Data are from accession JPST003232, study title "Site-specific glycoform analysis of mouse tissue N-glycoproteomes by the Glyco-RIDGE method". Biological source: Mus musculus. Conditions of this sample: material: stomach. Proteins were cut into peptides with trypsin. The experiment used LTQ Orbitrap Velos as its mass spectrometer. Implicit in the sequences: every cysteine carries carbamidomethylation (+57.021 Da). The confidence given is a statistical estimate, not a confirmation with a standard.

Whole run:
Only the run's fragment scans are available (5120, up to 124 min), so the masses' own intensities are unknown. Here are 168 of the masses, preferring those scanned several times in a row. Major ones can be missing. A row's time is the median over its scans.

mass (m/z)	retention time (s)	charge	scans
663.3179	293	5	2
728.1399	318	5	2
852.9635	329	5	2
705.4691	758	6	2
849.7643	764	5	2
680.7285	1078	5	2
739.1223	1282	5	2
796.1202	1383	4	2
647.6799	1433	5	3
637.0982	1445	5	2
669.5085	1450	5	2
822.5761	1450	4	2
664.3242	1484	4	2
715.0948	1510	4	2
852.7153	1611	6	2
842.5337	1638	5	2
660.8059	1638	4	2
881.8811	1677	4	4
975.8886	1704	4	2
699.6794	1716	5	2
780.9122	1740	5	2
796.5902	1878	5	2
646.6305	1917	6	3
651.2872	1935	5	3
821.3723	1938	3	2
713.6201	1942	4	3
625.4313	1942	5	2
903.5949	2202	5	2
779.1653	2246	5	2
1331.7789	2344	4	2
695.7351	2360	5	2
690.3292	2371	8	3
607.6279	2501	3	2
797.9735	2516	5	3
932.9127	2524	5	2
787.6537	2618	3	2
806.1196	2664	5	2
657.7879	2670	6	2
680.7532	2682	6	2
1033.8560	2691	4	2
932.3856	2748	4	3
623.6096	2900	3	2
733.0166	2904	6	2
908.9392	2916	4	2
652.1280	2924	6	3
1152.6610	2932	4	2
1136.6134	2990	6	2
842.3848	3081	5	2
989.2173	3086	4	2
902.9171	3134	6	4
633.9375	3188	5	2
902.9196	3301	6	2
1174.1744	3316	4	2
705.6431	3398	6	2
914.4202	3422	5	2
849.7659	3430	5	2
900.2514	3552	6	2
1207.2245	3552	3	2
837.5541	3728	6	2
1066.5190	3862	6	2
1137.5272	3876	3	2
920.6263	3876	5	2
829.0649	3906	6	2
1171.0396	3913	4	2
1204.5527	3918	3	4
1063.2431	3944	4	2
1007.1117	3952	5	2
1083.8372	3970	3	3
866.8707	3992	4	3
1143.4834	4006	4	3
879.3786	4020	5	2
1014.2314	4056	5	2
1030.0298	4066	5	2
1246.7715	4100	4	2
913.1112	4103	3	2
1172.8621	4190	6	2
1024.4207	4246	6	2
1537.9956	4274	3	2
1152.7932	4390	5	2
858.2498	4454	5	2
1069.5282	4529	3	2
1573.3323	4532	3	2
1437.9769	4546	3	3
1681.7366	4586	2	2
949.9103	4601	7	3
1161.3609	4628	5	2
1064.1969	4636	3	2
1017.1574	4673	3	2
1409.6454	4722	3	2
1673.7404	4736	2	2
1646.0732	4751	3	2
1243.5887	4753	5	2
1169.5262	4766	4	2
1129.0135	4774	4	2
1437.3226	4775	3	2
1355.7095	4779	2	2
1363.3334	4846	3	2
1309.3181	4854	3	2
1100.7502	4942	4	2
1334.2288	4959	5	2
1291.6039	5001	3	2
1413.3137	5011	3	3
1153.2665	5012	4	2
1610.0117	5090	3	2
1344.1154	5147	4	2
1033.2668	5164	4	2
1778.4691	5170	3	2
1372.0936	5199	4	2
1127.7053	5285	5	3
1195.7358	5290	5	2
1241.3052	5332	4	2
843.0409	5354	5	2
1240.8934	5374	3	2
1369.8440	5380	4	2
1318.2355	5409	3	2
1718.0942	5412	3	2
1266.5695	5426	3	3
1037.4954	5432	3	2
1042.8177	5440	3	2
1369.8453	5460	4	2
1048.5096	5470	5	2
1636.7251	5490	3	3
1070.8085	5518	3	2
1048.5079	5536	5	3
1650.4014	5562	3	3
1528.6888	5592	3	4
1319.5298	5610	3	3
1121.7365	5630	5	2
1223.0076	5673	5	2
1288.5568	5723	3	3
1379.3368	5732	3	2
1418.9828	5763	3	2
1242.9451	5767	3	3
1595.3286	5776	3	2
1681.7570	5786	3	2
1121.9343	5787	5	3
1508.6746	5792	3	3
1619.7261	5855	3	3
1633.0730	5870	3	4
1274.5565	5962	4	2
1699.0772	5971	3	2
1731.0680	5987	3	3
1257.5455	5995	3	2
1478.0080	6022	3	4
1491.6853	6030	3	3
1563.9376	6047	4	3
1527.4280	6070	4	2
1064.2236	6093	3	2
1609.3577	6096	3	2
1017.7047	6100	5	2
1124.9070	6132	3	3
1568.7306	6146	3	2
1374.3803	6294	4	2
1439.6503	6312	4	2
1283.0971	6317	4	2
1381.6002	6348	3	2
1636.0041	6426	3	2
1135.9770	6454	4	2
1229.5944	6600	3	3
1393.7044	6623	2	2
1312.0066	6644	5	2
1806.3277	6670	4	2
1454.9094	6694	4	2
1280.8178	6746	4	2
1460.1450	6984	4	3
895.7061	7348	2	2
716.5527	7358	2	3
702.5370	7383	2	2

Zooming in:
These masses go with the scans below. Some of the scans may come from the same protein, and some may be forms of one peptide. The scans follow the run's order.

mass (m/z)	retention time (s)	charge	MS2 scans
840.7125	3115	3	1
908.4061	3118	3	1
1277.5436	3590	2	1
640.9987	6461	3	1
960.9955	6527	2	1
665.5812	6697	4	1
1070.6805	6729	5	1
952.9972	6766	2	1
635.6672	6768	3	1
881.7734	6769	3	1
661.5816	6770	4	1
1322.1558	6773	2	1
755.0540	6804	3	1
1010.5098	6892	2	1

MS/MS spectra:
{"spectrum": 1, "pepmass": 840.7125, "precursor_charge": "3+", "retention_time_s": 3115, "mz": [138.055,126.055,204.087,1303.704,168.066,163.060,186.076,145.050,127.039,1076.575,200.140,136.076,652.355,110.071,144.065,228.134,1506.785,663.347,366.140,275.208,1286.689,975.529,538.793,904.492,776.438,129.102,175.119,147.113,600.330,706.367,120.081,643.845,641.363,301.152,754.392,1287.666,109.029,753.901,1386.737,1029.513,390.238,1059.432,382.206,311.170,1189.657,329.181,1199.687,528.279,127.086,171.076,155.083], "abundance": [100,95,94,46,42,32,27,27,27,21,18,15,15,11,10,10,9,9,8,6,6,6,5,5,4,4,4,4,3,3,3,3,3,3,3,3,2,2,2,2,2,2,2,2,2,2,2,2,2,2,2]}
Peptide: N[+1216.4229]ITAQICIDKK (0.90)
From: Collagen alpha-1(VI) chain (Col6a1, Q04857)
Fragment ions:
mz,ion
129.102,y1-H2O
138.055,HexNAc fragment
144.065,HexNAc fragment
147.113,y1
168.066,HexNAc-2H2O
186.076,HexNAc-H2O
200.140,a2
204.087,HexNAc
228.134,b2
275.208,y2
301.152,internal TAQ
311.170,b3-H2O
329.181,b3
366.140,HexHexNAc
382.206,b4-H2O
390.238,y3
528.279,b5
538.793,y9++
641.363,b6
652.355,Y0++
663.347,y5
753.901,Y1++
776.438,y6
904.492,y7
975.529,y8
1029.513,b9
1076.575,y9
1189.657,y10
1303.704,Y0
1506.785,Y1

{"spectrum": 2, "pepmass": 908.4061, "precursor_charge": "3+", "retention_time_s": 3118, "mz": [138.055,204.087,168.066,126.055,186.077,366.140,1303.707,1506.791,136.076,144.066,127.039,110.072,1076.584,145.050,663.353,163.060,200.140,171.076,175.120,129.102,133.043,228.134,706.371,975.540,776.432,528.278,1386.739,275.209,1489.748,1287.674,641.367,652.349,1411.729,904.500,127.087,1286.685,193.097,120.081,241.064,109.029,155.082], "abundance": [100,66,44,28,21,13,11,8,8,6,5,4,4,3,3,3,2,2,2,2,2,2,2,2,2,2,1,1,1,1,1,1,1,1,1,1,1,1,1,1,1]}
Peptide: N[+1419.5022]ITAQICIDKK (0.90)
From: Collagen alpha-1(VI) chain (Col6a1, Q04857)
Fragment ions:
mz,ion
129.102,y1-H2O
133.043,C(cam) immonium
138.055,HexNAc fragment
144.066,HexNAc fragment
168.066,HexNAc-2H2O
186.077,HexNAc-H2O
200.140,a2
204.087,HexNAc
228.134,b2
275.209,y2
366.140,HexHexNAc
528.278,b5
641.367,b6
652.349,Y0++
663.353,y5
776.432,y6
904.500,y7
975.540,y8
1076.584,y9
1303.707,Y0
1506.791,Y1

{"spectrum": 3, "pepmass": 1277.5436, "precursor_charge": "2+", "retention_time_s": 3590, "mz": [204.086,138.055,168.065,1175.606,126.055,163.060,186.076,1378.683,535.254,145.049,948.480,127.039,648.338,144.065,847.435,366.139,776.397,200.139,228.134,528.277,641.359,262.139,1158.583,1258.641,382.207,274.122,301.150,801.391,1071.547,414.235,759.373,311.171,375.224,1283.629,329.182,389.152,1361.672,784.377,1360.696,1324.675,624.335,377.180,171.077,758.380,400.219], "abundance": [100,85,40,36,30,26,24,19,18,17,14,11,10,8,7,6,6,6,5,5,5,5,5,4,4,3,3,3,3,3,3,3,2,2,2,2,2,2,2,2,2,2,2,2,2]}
Peptide: N[+1378.4757]ITAQICIDK (0.90)
From: Collagen alpha-1(VI) chain (Col6a1, Q04857)
Fragment ions:
mz,ion
138.055,HexNAc fragment
144.065,HexNAc fragment
168.065,HexNAc-2H2O
186.076,HexNAc-H2O
200.139,a2
204.086,HexNAc
228.134,b2
262.139,y2
274.122,internal IC
301.150,internal TAQ
311.171,b3-H2O
329.182,b3
366.139,HexHexNAc
375.224,y3
382.207,b4-H2O
389.152,internal CID
400.219,b4
414.235,internal ITAQ
528.277,b5
535.254,y4
624.335,b6-NH3
641.359,b6
648.338,y5
758.380,y6-H2O
759.373,y6-NH3
776.397,y6
801.391,b7
847.435,y7
948.480,y8
1175.606,Y0
1378.683,Y1

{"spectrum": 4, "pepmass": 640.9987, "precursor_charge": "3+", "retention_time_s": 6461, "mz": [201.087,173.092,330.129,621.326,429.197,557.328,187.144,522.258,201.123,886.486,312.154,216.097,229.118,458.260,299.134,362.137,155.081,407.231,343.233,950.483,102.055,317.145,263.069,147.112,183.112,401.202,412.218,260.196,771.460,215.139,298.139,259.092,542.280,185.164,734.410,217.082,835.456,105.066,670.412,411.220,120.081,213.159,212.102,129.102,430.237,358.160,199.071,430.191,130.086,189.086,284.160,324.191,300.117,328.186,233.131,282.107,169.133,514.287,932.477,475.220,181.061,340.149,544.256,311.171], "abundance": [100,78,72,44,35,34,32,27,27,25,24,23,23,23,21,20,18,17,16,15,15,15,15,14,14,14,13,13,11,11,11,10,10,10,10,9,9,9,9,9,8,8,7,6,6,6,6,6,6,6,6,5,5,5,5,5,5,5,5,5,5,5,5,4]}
Peptide: AEEVISQTIDTIVDM[+15.9949]IK (0.99)
From: Collagen alpha-1(VI) chain (Col6a1, Q04857)
Fragment ions:
mz,ion
102.055,E immonium
129.102,y1-H2O
130.086,y1-NH3
147.112,y1
173.092,a2
183.112,internal IS-H2O
185.164,internal VI-CO
187.144,internal TI-CO
189.086,internal DT-CO
199.071,internal DT-H2O
201.087,b2
201.123,internal IS
213.159,internal VI
215.139,internal TI
216.097,internal SQ
217.082,internal DT
229.118,internal EV
259.092,internal EE
260.196,y2
263.069,internal DM[+15.9949]
299.134,internal SQT-H2O
311.171,y5++
317.145,internal SQT
328.186,internal IVD
330.129,b3
340.149,internal EEV-H2O
343.233,y3-CH4SO
358.160,internal EEV
362.137,internal VDM[+15.9949]
401.202,a4
407.231,y3
429.197,b4
458.260,y4-CH4SO
475.220,internal IVDM[+15.9949]
514.287,a5
522.258,y4
542.280,b5
557.328,y5-CH4SO
621.326,y5
670.412,y6-CH4SO
734.410,y6
771.460,y7-CH4SO
835.456,y7
886.486,y8-CH4SO
932.477,y8-H2O
950.483,y8

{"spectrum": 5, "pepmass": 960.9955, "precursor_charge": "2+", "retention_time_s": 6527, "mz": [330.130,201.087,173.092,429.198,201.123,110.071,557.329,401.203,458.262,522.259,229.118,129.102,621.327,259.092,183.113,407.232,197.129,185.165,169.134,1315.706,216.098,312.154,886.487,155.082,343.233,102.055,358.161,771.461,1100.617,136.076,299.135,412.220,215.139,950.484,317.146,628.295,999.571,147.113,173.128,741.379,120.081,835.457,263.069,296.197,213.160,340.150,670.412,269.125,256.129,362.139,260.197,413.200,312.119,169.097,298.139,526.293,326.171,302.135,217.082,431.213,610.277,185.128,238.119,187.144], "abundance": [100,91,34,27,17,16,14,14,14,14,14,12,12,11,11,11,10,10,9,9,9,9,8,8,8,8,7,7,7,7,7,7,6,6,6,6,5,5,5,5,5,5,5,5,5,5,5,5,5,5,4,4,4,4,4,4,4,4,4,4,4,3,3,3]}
The same neutral mass as scan 4, in a different charge state. Recurring here: scan 4's b4, y1, y2, y3, y4, y5, y7 and y8.
Peptide: AEEVISQTIDTIVDM[+15.9949]IK (0.99)
From: Collagen alpha-1(VI) chain (Col6a1, Q04857)
Fragment ions:
mz,ion
102.055,E immonium
129.102,y1-H2O
147.113,y1
173.092,a2
173.128,internal IS-CO
183.113,internal IS-H2O
185.165,internal VI-CO
187.144,internal TI-CO
197.129,internal TI-H2O
201.087,b2
201.123,internal IS
213.160,internal VI
215.139,internal TI
216.098,internal SQ
217.082,internal DT
229.118,internal EV
259.092,internal EE
260.197,y2
263.069,internal DM[+15.9949]
299.135,internal SQT-H2O
302.135,a3
312.119,b3-H2O
317.146,internal SQT
330.130,b3
340.150,internal EEV-H2O
343.233,y3-CH4SO
358.161,internal EEV
362.139,internal VDM[+15.9949]
401.203,a4
407.232,y3
429.198,b4
431.213,internal TIDT
458.262,y4-CH4SO
522.259,y4
557.329,y5-CH4SO
621.327,y5
670.412,y6-CH4SO
771.461,y7-CH4SO
835.457,y7
886.487,y8-CH4SO
950.484,y8
999.571,y9-CH4SO
1100.617,y10-CH4SO
1315.706,y12-CH4SO

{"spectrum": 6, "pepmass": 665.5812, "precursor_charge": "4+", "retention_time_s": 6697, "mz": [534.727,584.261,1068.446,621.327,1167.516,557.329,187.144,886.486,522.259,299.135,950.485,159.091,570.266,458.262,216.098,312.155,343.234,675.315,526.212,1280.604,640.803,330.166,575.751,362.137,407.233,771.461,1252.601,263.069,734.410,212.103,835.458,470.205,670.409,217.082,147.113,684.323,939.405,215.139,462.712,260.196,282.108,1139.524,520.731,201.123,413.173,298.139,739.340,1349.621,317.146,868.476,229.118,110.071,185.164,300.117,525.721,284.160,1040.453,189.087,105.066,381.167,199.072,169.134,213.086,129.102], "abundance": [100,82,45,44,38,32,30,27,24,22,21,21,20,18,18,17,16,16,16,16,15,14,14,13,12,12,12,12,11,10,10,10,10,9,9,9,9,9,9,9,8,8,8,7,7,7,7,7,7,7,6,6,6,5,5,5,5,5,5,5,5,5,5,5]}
Compared with scan 5, the neutral mass is about 738.32 Da heavier. The peaks in common include scan 5's y1, y2, y3, y4, y5, y7 and y8. Moved by the same mass: that scan's b2 to 939.405 (b8 here), b3 to 1068.446 (b9 here), b4 to 1167.516 (b10 here).
Peptide: WGHSRDAEEVISQTIDTIVDM[+15.9949]IK (0.99)
From: Collagen alpha-1(VI) chain (Col6a1, Q04857)
Fragment ions:
mz,ion
110.071,H immonium
129.102,y1-H2O
147.113,y1
159.091,W immonium
187.144,internal TI-CO
189.087,internal DT-CO
199.072,internal DT-H2O
201.123,internal IS
215.139,internal TI
216.098,internal SQ
217.082,internal DT
229.118,internal EV
260.196,y2
263.069,internal DM[+15.9949]
299.135,internal SQT-H2O
312.155,internal TID-H2O
317.146,internal SQT
330.166,internal TID
343.234,y3-CH4SO
362.137,internal VDM[+15.9949]
381.167,b3
407.233,y3
458.262,y4-CH4SO
470.205,b8++
522.259,y4
525.721,b9-H2O++
526.212,b9-NH3++
534.727,b9++
557.329,y5-CH4SO
575.751,b10-NH3++
584.261,b10++
621.327,y5
640.803,b11++
670.409,y6-CH4SO
675.315,b12-H2O++
684.323,b12++
734.410,y6
771.461,y7-CH4SO
835.458,y7
886.486,y8-CH4SO
939.405,b8
950.485,y8
1040.453,a9
1068.446,b9
1139.524,a10
1167.516,b10
1252.601,a11
1280.604,b11
1349.621,b12-H2O

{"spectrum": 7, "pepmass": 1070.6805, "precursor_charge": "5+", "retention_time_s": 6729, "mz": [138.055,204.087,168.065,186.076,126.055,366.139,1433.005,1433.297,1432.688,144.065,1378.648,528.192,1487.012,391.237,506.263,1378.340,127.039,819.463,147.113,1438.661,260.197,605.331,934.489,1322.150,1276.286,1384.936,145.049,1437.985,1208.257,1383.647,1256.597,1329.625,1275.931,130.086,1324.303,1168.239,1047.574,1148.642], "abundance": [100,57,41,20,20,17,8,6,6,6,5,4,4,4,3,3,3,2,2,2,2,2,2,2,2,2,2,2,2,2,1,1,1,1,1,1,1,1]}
Peptide: RN[+1930.6923]FTAADWGHSRDAEEVISQTIDTIVDMIK (0.90)
From: Collagen alpha-1(VI) chain (Col6a1, Q04857)
Fragment ions:
mz,ion
130.086,y1-NH3
138.055,HexNAc fragment
144.065,HexNAc fragment
147.113,y1
168.065,HexNAc-2H2O
186.076,HexNAc-H2O
204.087,HexNAc
260.197,y2
366.139,HexHexNAc
391.237,y3
506.263,y4
528.192,Hex2HexNAc
605.331,y5
819.463,y7
934.489,y8
1047.574,y9
1256.597,Y1+Fuc+++
1322.150,y23++
1324.303,Y2+Fuc+++
1329.625,Y3+++
1383.647,Y4+++

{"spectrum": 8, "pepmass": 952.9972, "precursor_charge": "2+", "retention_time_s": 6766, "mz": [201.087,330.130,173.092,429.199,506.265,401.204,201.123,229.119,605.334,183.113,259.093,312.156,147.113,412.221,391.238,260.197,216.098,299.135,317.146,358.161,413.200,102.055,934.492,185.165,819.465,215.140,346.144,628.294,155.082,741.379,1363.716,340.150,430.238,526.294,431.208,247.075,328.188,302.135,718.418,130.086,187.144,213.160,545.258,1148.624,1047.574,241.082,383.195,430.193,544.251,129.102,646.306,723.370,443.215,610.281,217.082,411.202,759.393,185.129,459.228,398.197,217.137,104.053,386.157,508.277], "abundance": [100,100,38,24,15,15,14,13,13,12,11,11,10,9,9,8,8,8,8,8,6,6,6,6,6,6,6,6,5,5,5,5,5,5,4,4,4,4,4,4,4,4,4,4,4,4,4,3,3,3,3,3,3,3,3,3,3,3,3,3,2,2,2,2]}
Compared with scan 4, this peptide measures about 15.99 Da lighter. The peaks in common include that scan's b2, b3, b4, y1 and y2. Moved by the same mass: scan 4's y3 to 391.238, y4 to 506.265, y5 to 605.334, y6 to 718.418, y7 to 819.465.
Peptide: AEEVISQTIDTIVDMIK (0.99)
From: Collagen alpha-1(VI) chain (Col6a1, Q04857)
Fragment ions:
mz,ion
102.055,E immonium
104.053,M immonium
129.102,y1-H2O
130.086,y1-NH3
147.113,y1
173.092,a2
183.113,internal IS-H2O
185.165,internal VI-CO
187.144,internal TI-CO
201.087,b2
201.123,internal IS
213.160,internal VI
215.140,internal TI
216.098,internal SQ
217.082,internal DT
229.119,internal EV
241.082,internal EE-H2O
247.075,internal DM
259.093,internal EE
260.197,y2
299.135,internal SQT-H2O
302.135,a3
317.146,internal SQT
328.188,internal IVD
330.130,b3
340.150,internal EEV-H2O
346.144,internal VDM
358.161,internal EEV
391.238,y3
401.204,a4
429.199,b4
459.228,internal IVDM
506.265,y4
605.334,y5
718.418,y6
819.465,y7
934.492,y8
1047.574,y9
1148.624,y10
1363.716,y12

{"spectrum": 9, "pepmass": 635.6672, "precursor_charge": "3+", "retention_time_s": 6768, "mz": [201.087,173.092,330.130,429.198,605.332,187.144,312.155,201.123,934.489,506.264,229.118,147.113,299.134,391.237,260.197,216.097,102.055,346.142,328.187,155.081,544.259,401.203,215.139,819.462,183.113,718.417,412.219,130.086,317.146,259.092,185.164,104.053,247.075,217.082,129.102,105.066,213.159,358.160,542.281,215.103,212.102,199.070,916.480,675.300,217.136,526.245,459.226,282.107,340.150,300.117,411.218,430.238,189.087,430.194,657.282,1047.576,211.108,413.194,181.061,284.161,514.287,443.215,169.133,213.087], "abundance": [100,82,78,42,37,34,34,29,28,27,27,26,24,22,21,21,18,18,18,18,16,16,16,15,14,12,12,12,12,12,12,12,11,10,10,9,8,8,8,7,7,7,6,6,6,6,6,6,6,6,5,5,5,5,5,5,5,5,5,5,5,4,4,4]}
The same neutral mass as scan 8, in a different charge state and at about the same time. The peaks in common include scan 8's y2, y3, y4, y5, y6, y7, y8 and y9.
Peptide: AEEVISQTIDTIVDMIK (0.99)
From: Collagen alpha-1(VI) chain (Col6a1, Q04857)
Fragment ions:
mz,ion
102.055,E immonium
104.053,M immonium
129.102,y1-H2O
130.086,y1-NH3
147.113,y1
173.092,a2
183.113,internal IS-H2O
185.164,internal VI-CO
187.144,internal TI-CO
189.087,internal DT-CO
199.070,internal DT-H2O
201.087,b2
201.123,internal IS
211.108,internal EV-H2O
213.159,internal VI
215.103,internal VD
215.139,internal TI
216.097,internal SQ
217.082,internal DT
229.118,internal EV
247.075,internal DM
259.092,internal EE
260.197,y2
299.134,internal SQT-H2O
317.146,internal SQT
328.187,internal IVD
330.130,b3
340.150,internal EEV-H2O
346.142,internal VDM
358.160,internal EEV
391.237,y3
401.203,a4
429.198,b4
459.226,internal IVDM
506.264,y4
514.287,a5
542.281,b5
605.332,y5
718.417,y6
819.462,y7
916.480,y8-H2O
934.489,y8
1047.576,y9

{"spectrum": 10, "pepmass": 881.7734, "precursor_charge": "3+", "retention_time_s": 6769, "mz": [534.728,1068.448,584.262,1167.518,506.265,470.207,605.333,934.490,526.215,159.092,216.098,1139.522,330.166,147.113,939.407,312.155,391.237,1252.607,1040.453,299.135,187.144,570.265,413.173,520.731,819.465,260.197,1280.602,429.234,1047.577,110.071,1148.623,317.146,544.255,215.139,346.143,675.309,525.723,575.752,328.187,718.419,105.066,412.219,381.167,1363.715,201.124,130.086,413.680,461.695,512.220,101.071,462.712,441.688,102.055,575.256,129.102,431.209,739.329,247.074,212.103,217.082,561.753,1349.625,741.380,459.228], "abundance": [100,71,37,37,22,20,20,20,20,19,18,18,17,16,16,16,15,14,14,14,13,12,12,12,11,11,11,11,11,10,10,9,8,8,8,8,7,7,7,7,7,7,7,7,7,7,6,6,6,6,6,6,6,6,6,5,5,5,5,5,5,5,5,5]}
Compared with scan 6, the neutral mass is about 16.00 Da lighter. The peaks in common include scan 6's b8++, b9, b9++, b10, b10++, b11, y1 and y2. Shifted by that mass: scan 6's y3 to 391.237, y4 to 506.265, y5 to 605.333, y6 to 718.419, y7 to 819.465.
Peptide: WGHSRDAEEVISQTIDTIVDMIK (0.99)
From: Collagen alpha-1(VI) chain (Col6a1, Q04857)
Fragment ions:
mz,ion
101.071,Q immonium
102.055,E immonium
110.071,H immonium
129.102,y1-H2O
130.086,y1-NH3
147.113,y1
159.092,W immonium
187.144,internal TI-CO
201.124,internal IS
215.139,internal TI
216.098,internal SQ
217.082,internal DT
247.074,internal DM
260.197,y2
299.135,internal SQT-H2O
312.155,internal TID-H2O
317.146,internal SQT
328.187,internal IVD
330.166,internal TID
346.143,internal VDM
381.167,b3
391.237,y3
429.234,internal EVIS
459.228,internal IVDM
461.695,b8-NH3++
470.207,b8++
506.265,y4
525.723,b9-H2O++
526.215,b9-NH3++
534.728,b9++
575.256,b10-H2O++
575.752,b10-NH3++
584.262,b10++
605.333,y5
675.309,b12-H2O++
718.419,y6
739.329,b6
819.465,y7
934.490,y8
939.407,b8
1040.453,a9
1047.577,y9
1068.448,b9
1139.522,a10
1148.623,y10
1167.518,b10
1252.607,a11
1280.602,b11
1349.625,b12-H2O
1363.715,y12

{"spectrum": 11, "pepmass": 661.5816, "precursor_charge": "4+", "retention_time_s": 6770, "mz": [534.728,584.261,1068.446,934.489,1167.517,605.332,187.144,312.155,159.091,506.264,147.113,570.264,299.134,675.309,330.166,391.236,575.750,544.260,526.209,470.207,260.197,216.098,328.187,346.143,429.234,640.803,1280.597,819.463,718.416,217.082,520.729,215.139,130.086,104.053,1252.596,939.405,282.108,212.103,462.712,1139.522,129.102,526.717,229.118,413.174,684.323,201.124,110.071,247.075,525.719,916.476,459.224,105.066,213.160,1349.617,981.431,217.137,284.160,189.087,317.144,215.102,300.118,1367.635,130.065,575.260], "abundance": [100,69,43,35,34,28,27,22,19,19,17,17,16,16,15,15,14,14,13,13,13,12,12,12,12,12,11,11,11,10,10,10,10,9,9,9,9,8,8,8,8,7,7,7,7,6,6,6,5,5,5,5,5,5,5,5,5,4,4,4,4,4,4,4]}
Same neutral mass as scan 10, in a different charge state and at about the same time. The peaks in common include scan 10's y1, y2, y3, y4, y5, y6, y7 and y8.
Peptide: WGHSRDAEEVISQTIDTIVDMIK (0.99)
From: Collagen alpha-1(VI) chain (Col6a1, Q04857)
Fragment ions:
mz,ion
104.053,M immonium
110.071,H immonium
129.102,y1-H2O
130.086,y1-NH3
147.113,y1
159.091,W immonium
187.144,internal TI-CO
189.087,internal DT-CO
201.124,internal IS
213.160,internal VI
215.102,internal VD
215.139,internal TI
216.098,internal SQ
217.082,internal DT
229.118,internal EV
247.075,internal DM
260.197,y2
299.134,internal SQT-H2O
312.155,internal TID-H2O
317.144,internal SQT
328.187,internal IVD
330.166,internal TID
346.143,internal VDM
391.236,y3
429.234,internal EVIS
459.224,internal IVDM
470.207,b8++
506.264,y4
525.719,b9-H2O++
526.209,b9-NH3++
534.728,b9++
575.260,b10-H2O++
575.750,b10-NH3++
584.261,b10++
605.332,y5
640.803,b11++
675.309,b12-H2O++
684.323,b12++
718.416,y6
819.463,y7
916.476,y8-H2O
934.489,y8
939.405,b8
1068.446,b9
1139.522,a10
1167.517,b10
1280.597,b11
1349.617,b12-H2O
1367.635,b12

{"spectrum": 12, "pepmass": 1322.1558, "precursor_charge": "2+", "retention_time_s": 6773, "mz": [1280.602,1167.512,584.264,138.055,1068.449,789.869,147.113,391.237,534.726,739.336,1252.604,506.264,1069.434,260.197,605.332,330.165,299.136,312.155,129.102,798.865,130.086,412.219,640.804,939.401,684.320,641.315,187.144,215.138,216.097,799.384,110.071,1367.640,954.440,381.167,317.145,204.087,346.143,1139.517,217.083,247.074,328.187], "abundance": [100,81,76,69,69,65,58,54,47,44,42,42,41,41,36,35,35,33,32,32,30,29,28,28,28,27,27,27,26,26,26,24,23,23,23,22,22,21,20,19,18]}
The same neutral mass as scan 11, at another charge and at about the same time. The peaks in common include scan 11's b11++, b12, b12++, y1, y2, y3, y4 and y5.
Peptide: WGHSRDAEEVISQTIDTIVDMIK (0.99)
From: Collagen alpha-1(VI) chain (Col6a1, Q04857)
Fragment ions:
mz,ion
110.071,H immonium
129.102,y1-H2O
130.086,y1-NH3
147.113,y1
187.144,internal TI-CO
215.138,internal TI
216.097,internal SQ
217.083,internal DT
247.074,internal DM
260.197,y2
299.136,internal SQT-H2O
312.155,internal TID-H2O
317.145,internal SQT
328.187,internal IVD
330.165,internal TID
346.143,internal VDM
381.167,b3
391.237,y3
506.264,y4
605.332,y5
640.804,b11++
684.320,b12++
789.869,b14-H2O++
798.865,b14++
939.401,b8
954.440,b17-H2O++
1068.449,b9
1139.517,a10
1167.512,b10
1252.604,a11
1280.602,b11
1367.640,b12

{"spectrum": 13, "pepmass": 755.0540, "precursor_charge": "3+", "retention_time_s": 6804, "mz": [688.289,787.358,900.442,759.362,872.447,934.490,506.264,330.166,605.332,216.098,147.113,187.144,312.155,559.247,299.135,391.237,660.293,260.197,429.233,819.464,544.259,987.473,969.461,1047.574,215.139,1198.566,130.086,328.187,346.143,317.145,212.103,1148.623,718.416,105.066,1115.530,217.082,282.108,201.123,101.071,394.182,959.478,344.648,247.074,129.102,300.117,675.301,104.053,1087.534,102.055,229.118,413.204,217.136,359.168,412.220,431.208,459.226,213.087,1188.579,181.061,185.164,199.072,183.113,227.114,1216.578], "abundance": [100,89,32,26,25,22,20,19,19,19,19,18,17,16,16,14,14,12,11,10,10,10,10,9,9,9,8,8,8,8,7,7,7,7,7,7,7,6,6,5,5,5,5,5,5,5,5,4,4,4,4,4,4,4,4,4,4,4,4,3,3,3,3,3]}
Relative to scan 8, this peptide measures about 358.16 Da heavier. The peaks in common include scan 8's y3, y4, y5, y6, y7, y8, y9 and y10. Moved by the same mass: scan 8's b2 to 559.247 (b5 here), b3 to 688.289 (b6 here), b4 to 787.358 (b7 here).
Peptide: SRDAEEVISQTIDTIVDMIK (0.99)
From: Collagen alpha-1(VI) chain (Col6a1, Q04857)
Fragment ions:
mz,ion
101.071,Q immonium
102.055,E immonium
104.053,M immonium
129.102,y1-H2O
130.086,y1-NH3
147.113,y1
183.113,internal IS-H2O
187.144,internal TI-CO
199.072,internal DT-H2O
201.123,internal IS
215.139,internal TI
216.098,internal SQ
217.082,internal DT
227.114,b2-NH3
229.118,internal EV
247.074,internal DM
260.197,y2
299.135,internal SQT-H2O
312.155,internal TID-H2O
317.145,internal SQT
328.187,internal IVD
330.166,internal TID
344.648,b6++
346.143,internal VDM
359.168,b3
391.237,y3
394.182,b7++
429.233,internal EVIS
459.226,internal IVDM
506.264,y4
559.247,b5
605.332,y5
660.293,a6
688.289,b6
718.416,y6
759.362,a7
787.358,b7
819.464,y7
872.447,a8
900.442,b8
934.490,y8
959.478,a9
969.461,b9-H2O
987.473,b9
1047.574,y9
1087.534,a10
1115.530,b10
1148.623,y10
1188.579,a11
1198.566,b11-H2O
1216.578,b11

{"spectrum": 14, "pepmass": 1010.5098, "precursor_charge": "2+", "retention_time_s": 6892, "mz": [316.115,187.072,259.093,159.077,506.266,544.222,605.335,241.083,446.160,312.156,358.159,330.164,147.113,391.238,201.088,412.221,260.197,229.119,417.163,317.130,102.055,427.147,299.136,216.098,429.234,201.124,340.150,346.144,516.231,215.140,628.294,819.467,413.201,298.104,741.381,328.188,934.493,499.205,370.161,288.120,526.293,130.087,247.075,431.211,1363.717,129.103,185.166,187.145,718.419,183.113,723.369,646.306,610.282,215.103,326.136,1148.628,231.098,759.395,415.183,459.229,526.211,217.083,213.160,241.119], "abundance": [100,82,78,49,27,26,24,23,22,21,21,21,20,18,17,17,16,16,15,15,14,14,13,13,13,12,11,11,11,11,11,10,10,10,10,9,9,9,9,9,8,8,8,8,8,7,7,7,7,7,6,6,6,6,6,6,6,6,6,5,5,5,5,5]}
Compared with scan 8, this peptide measures about 115.03 Da heavier. Recurring here: that scan's y3, y4, y5, y6, y7, y8, y10 and y12. Shifted by that mass: that scan's b2 to 316.115 (b3 here), b4 to 544.222 (b5 here).
Peptide: DAEEVISQTIDTIVDMIK (0.99)
From: Collagen alpha-1(VI) chain (Col6a1, Q04857)
Fragment ions:
mz,ion
102.055,E immonium
129.103,y1-H2O
130.087,y1-NH3
147.113,y1
159.077,a2
183.113,internal IS-H2O
185.166,internal VI-CO
187.072,b2
187.145,internal TI-CO
201.088,internal AE
201.124,internal IS
213.160,internal VI
215.103,internal VD
215.140,internal TI
216.098,internal SQ
217.083,internal DT
229.119,internal EV
231.098,internal EE-CO
241.083,internal EE-H2O
247.075,internal DM
259.093,internal EE
260.197,y2
288.120,a3
298.104,b3-H2O
312.156,internal TID-H2O
316.115,b3
328.188,internal IVD
330.164,internal TID
340.150,internal EEV-H2O
346.144,internal VDM
358.159,internal EEV
391.238,y3
427.147,b4-H2O
429.234,internal EVIS
459.229,internal IVDM
506.266,y4
516.231,a5
526.211,b5-H2O
544.222,b5
605.335,y5
718.419,y6
819.467,y7
934.493,y8
1148.628,y10
1363.717,y12

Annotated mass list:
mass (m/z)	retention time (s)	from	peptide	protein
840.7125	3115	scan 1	N[+1216.4229]ITAQICIDKK	Col6a1
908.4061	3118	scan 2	N[+1419.5022]ITAQICIDKK	Col6a1
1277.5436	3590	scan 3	N[+1378.4757]ITAQICIDK	Col6a1
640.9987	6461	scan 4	AEEVISQTIDTIVDM[+15.9949]IK	Col6a1
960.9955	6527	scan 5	AEEVISQTIDTIVDM[+15.9949]IK	Col6a1
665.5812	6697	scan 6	WGHSRDAEEVISQTIDTIVDM[+15.9949]IK	Col6a1
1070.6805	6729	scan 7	RN[+1930.6923]FTAADWGHSRDAEEVISQTIDTIVDMIK	Col6a1
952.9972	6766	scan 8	AEEVISQTIDTIVDMIK	Col6a1
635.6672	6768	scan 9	AEEVISQTIDTIVDMIK	Col6a1
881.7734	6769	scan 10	WGHSRDAEEVISQTIDTIVDMIK	Col6a1
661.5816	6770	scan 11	WGHSRDAEEVISQTIDTIVDMIK	Col6a1
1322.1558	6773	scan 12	WGHSRDAEEVISQTIDTIVDMIK	Col6a1
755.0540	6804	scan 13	SRDAEEVISQTIDTIVDMIK	Col6a1
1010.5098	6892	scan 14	DAEEVISQTIDTIVDMIK	Col6a1

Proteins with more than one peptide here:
- Scans 1, 2, 3, 4, 5, 6, 7, 8, 9, 10, 11, 12, 13 and 14: 7 peptides of Collagen alpha-1(VI) chain (Col6a1, Q04857). These scans cover residues 210-239 and 801-811 of its 1025 residues.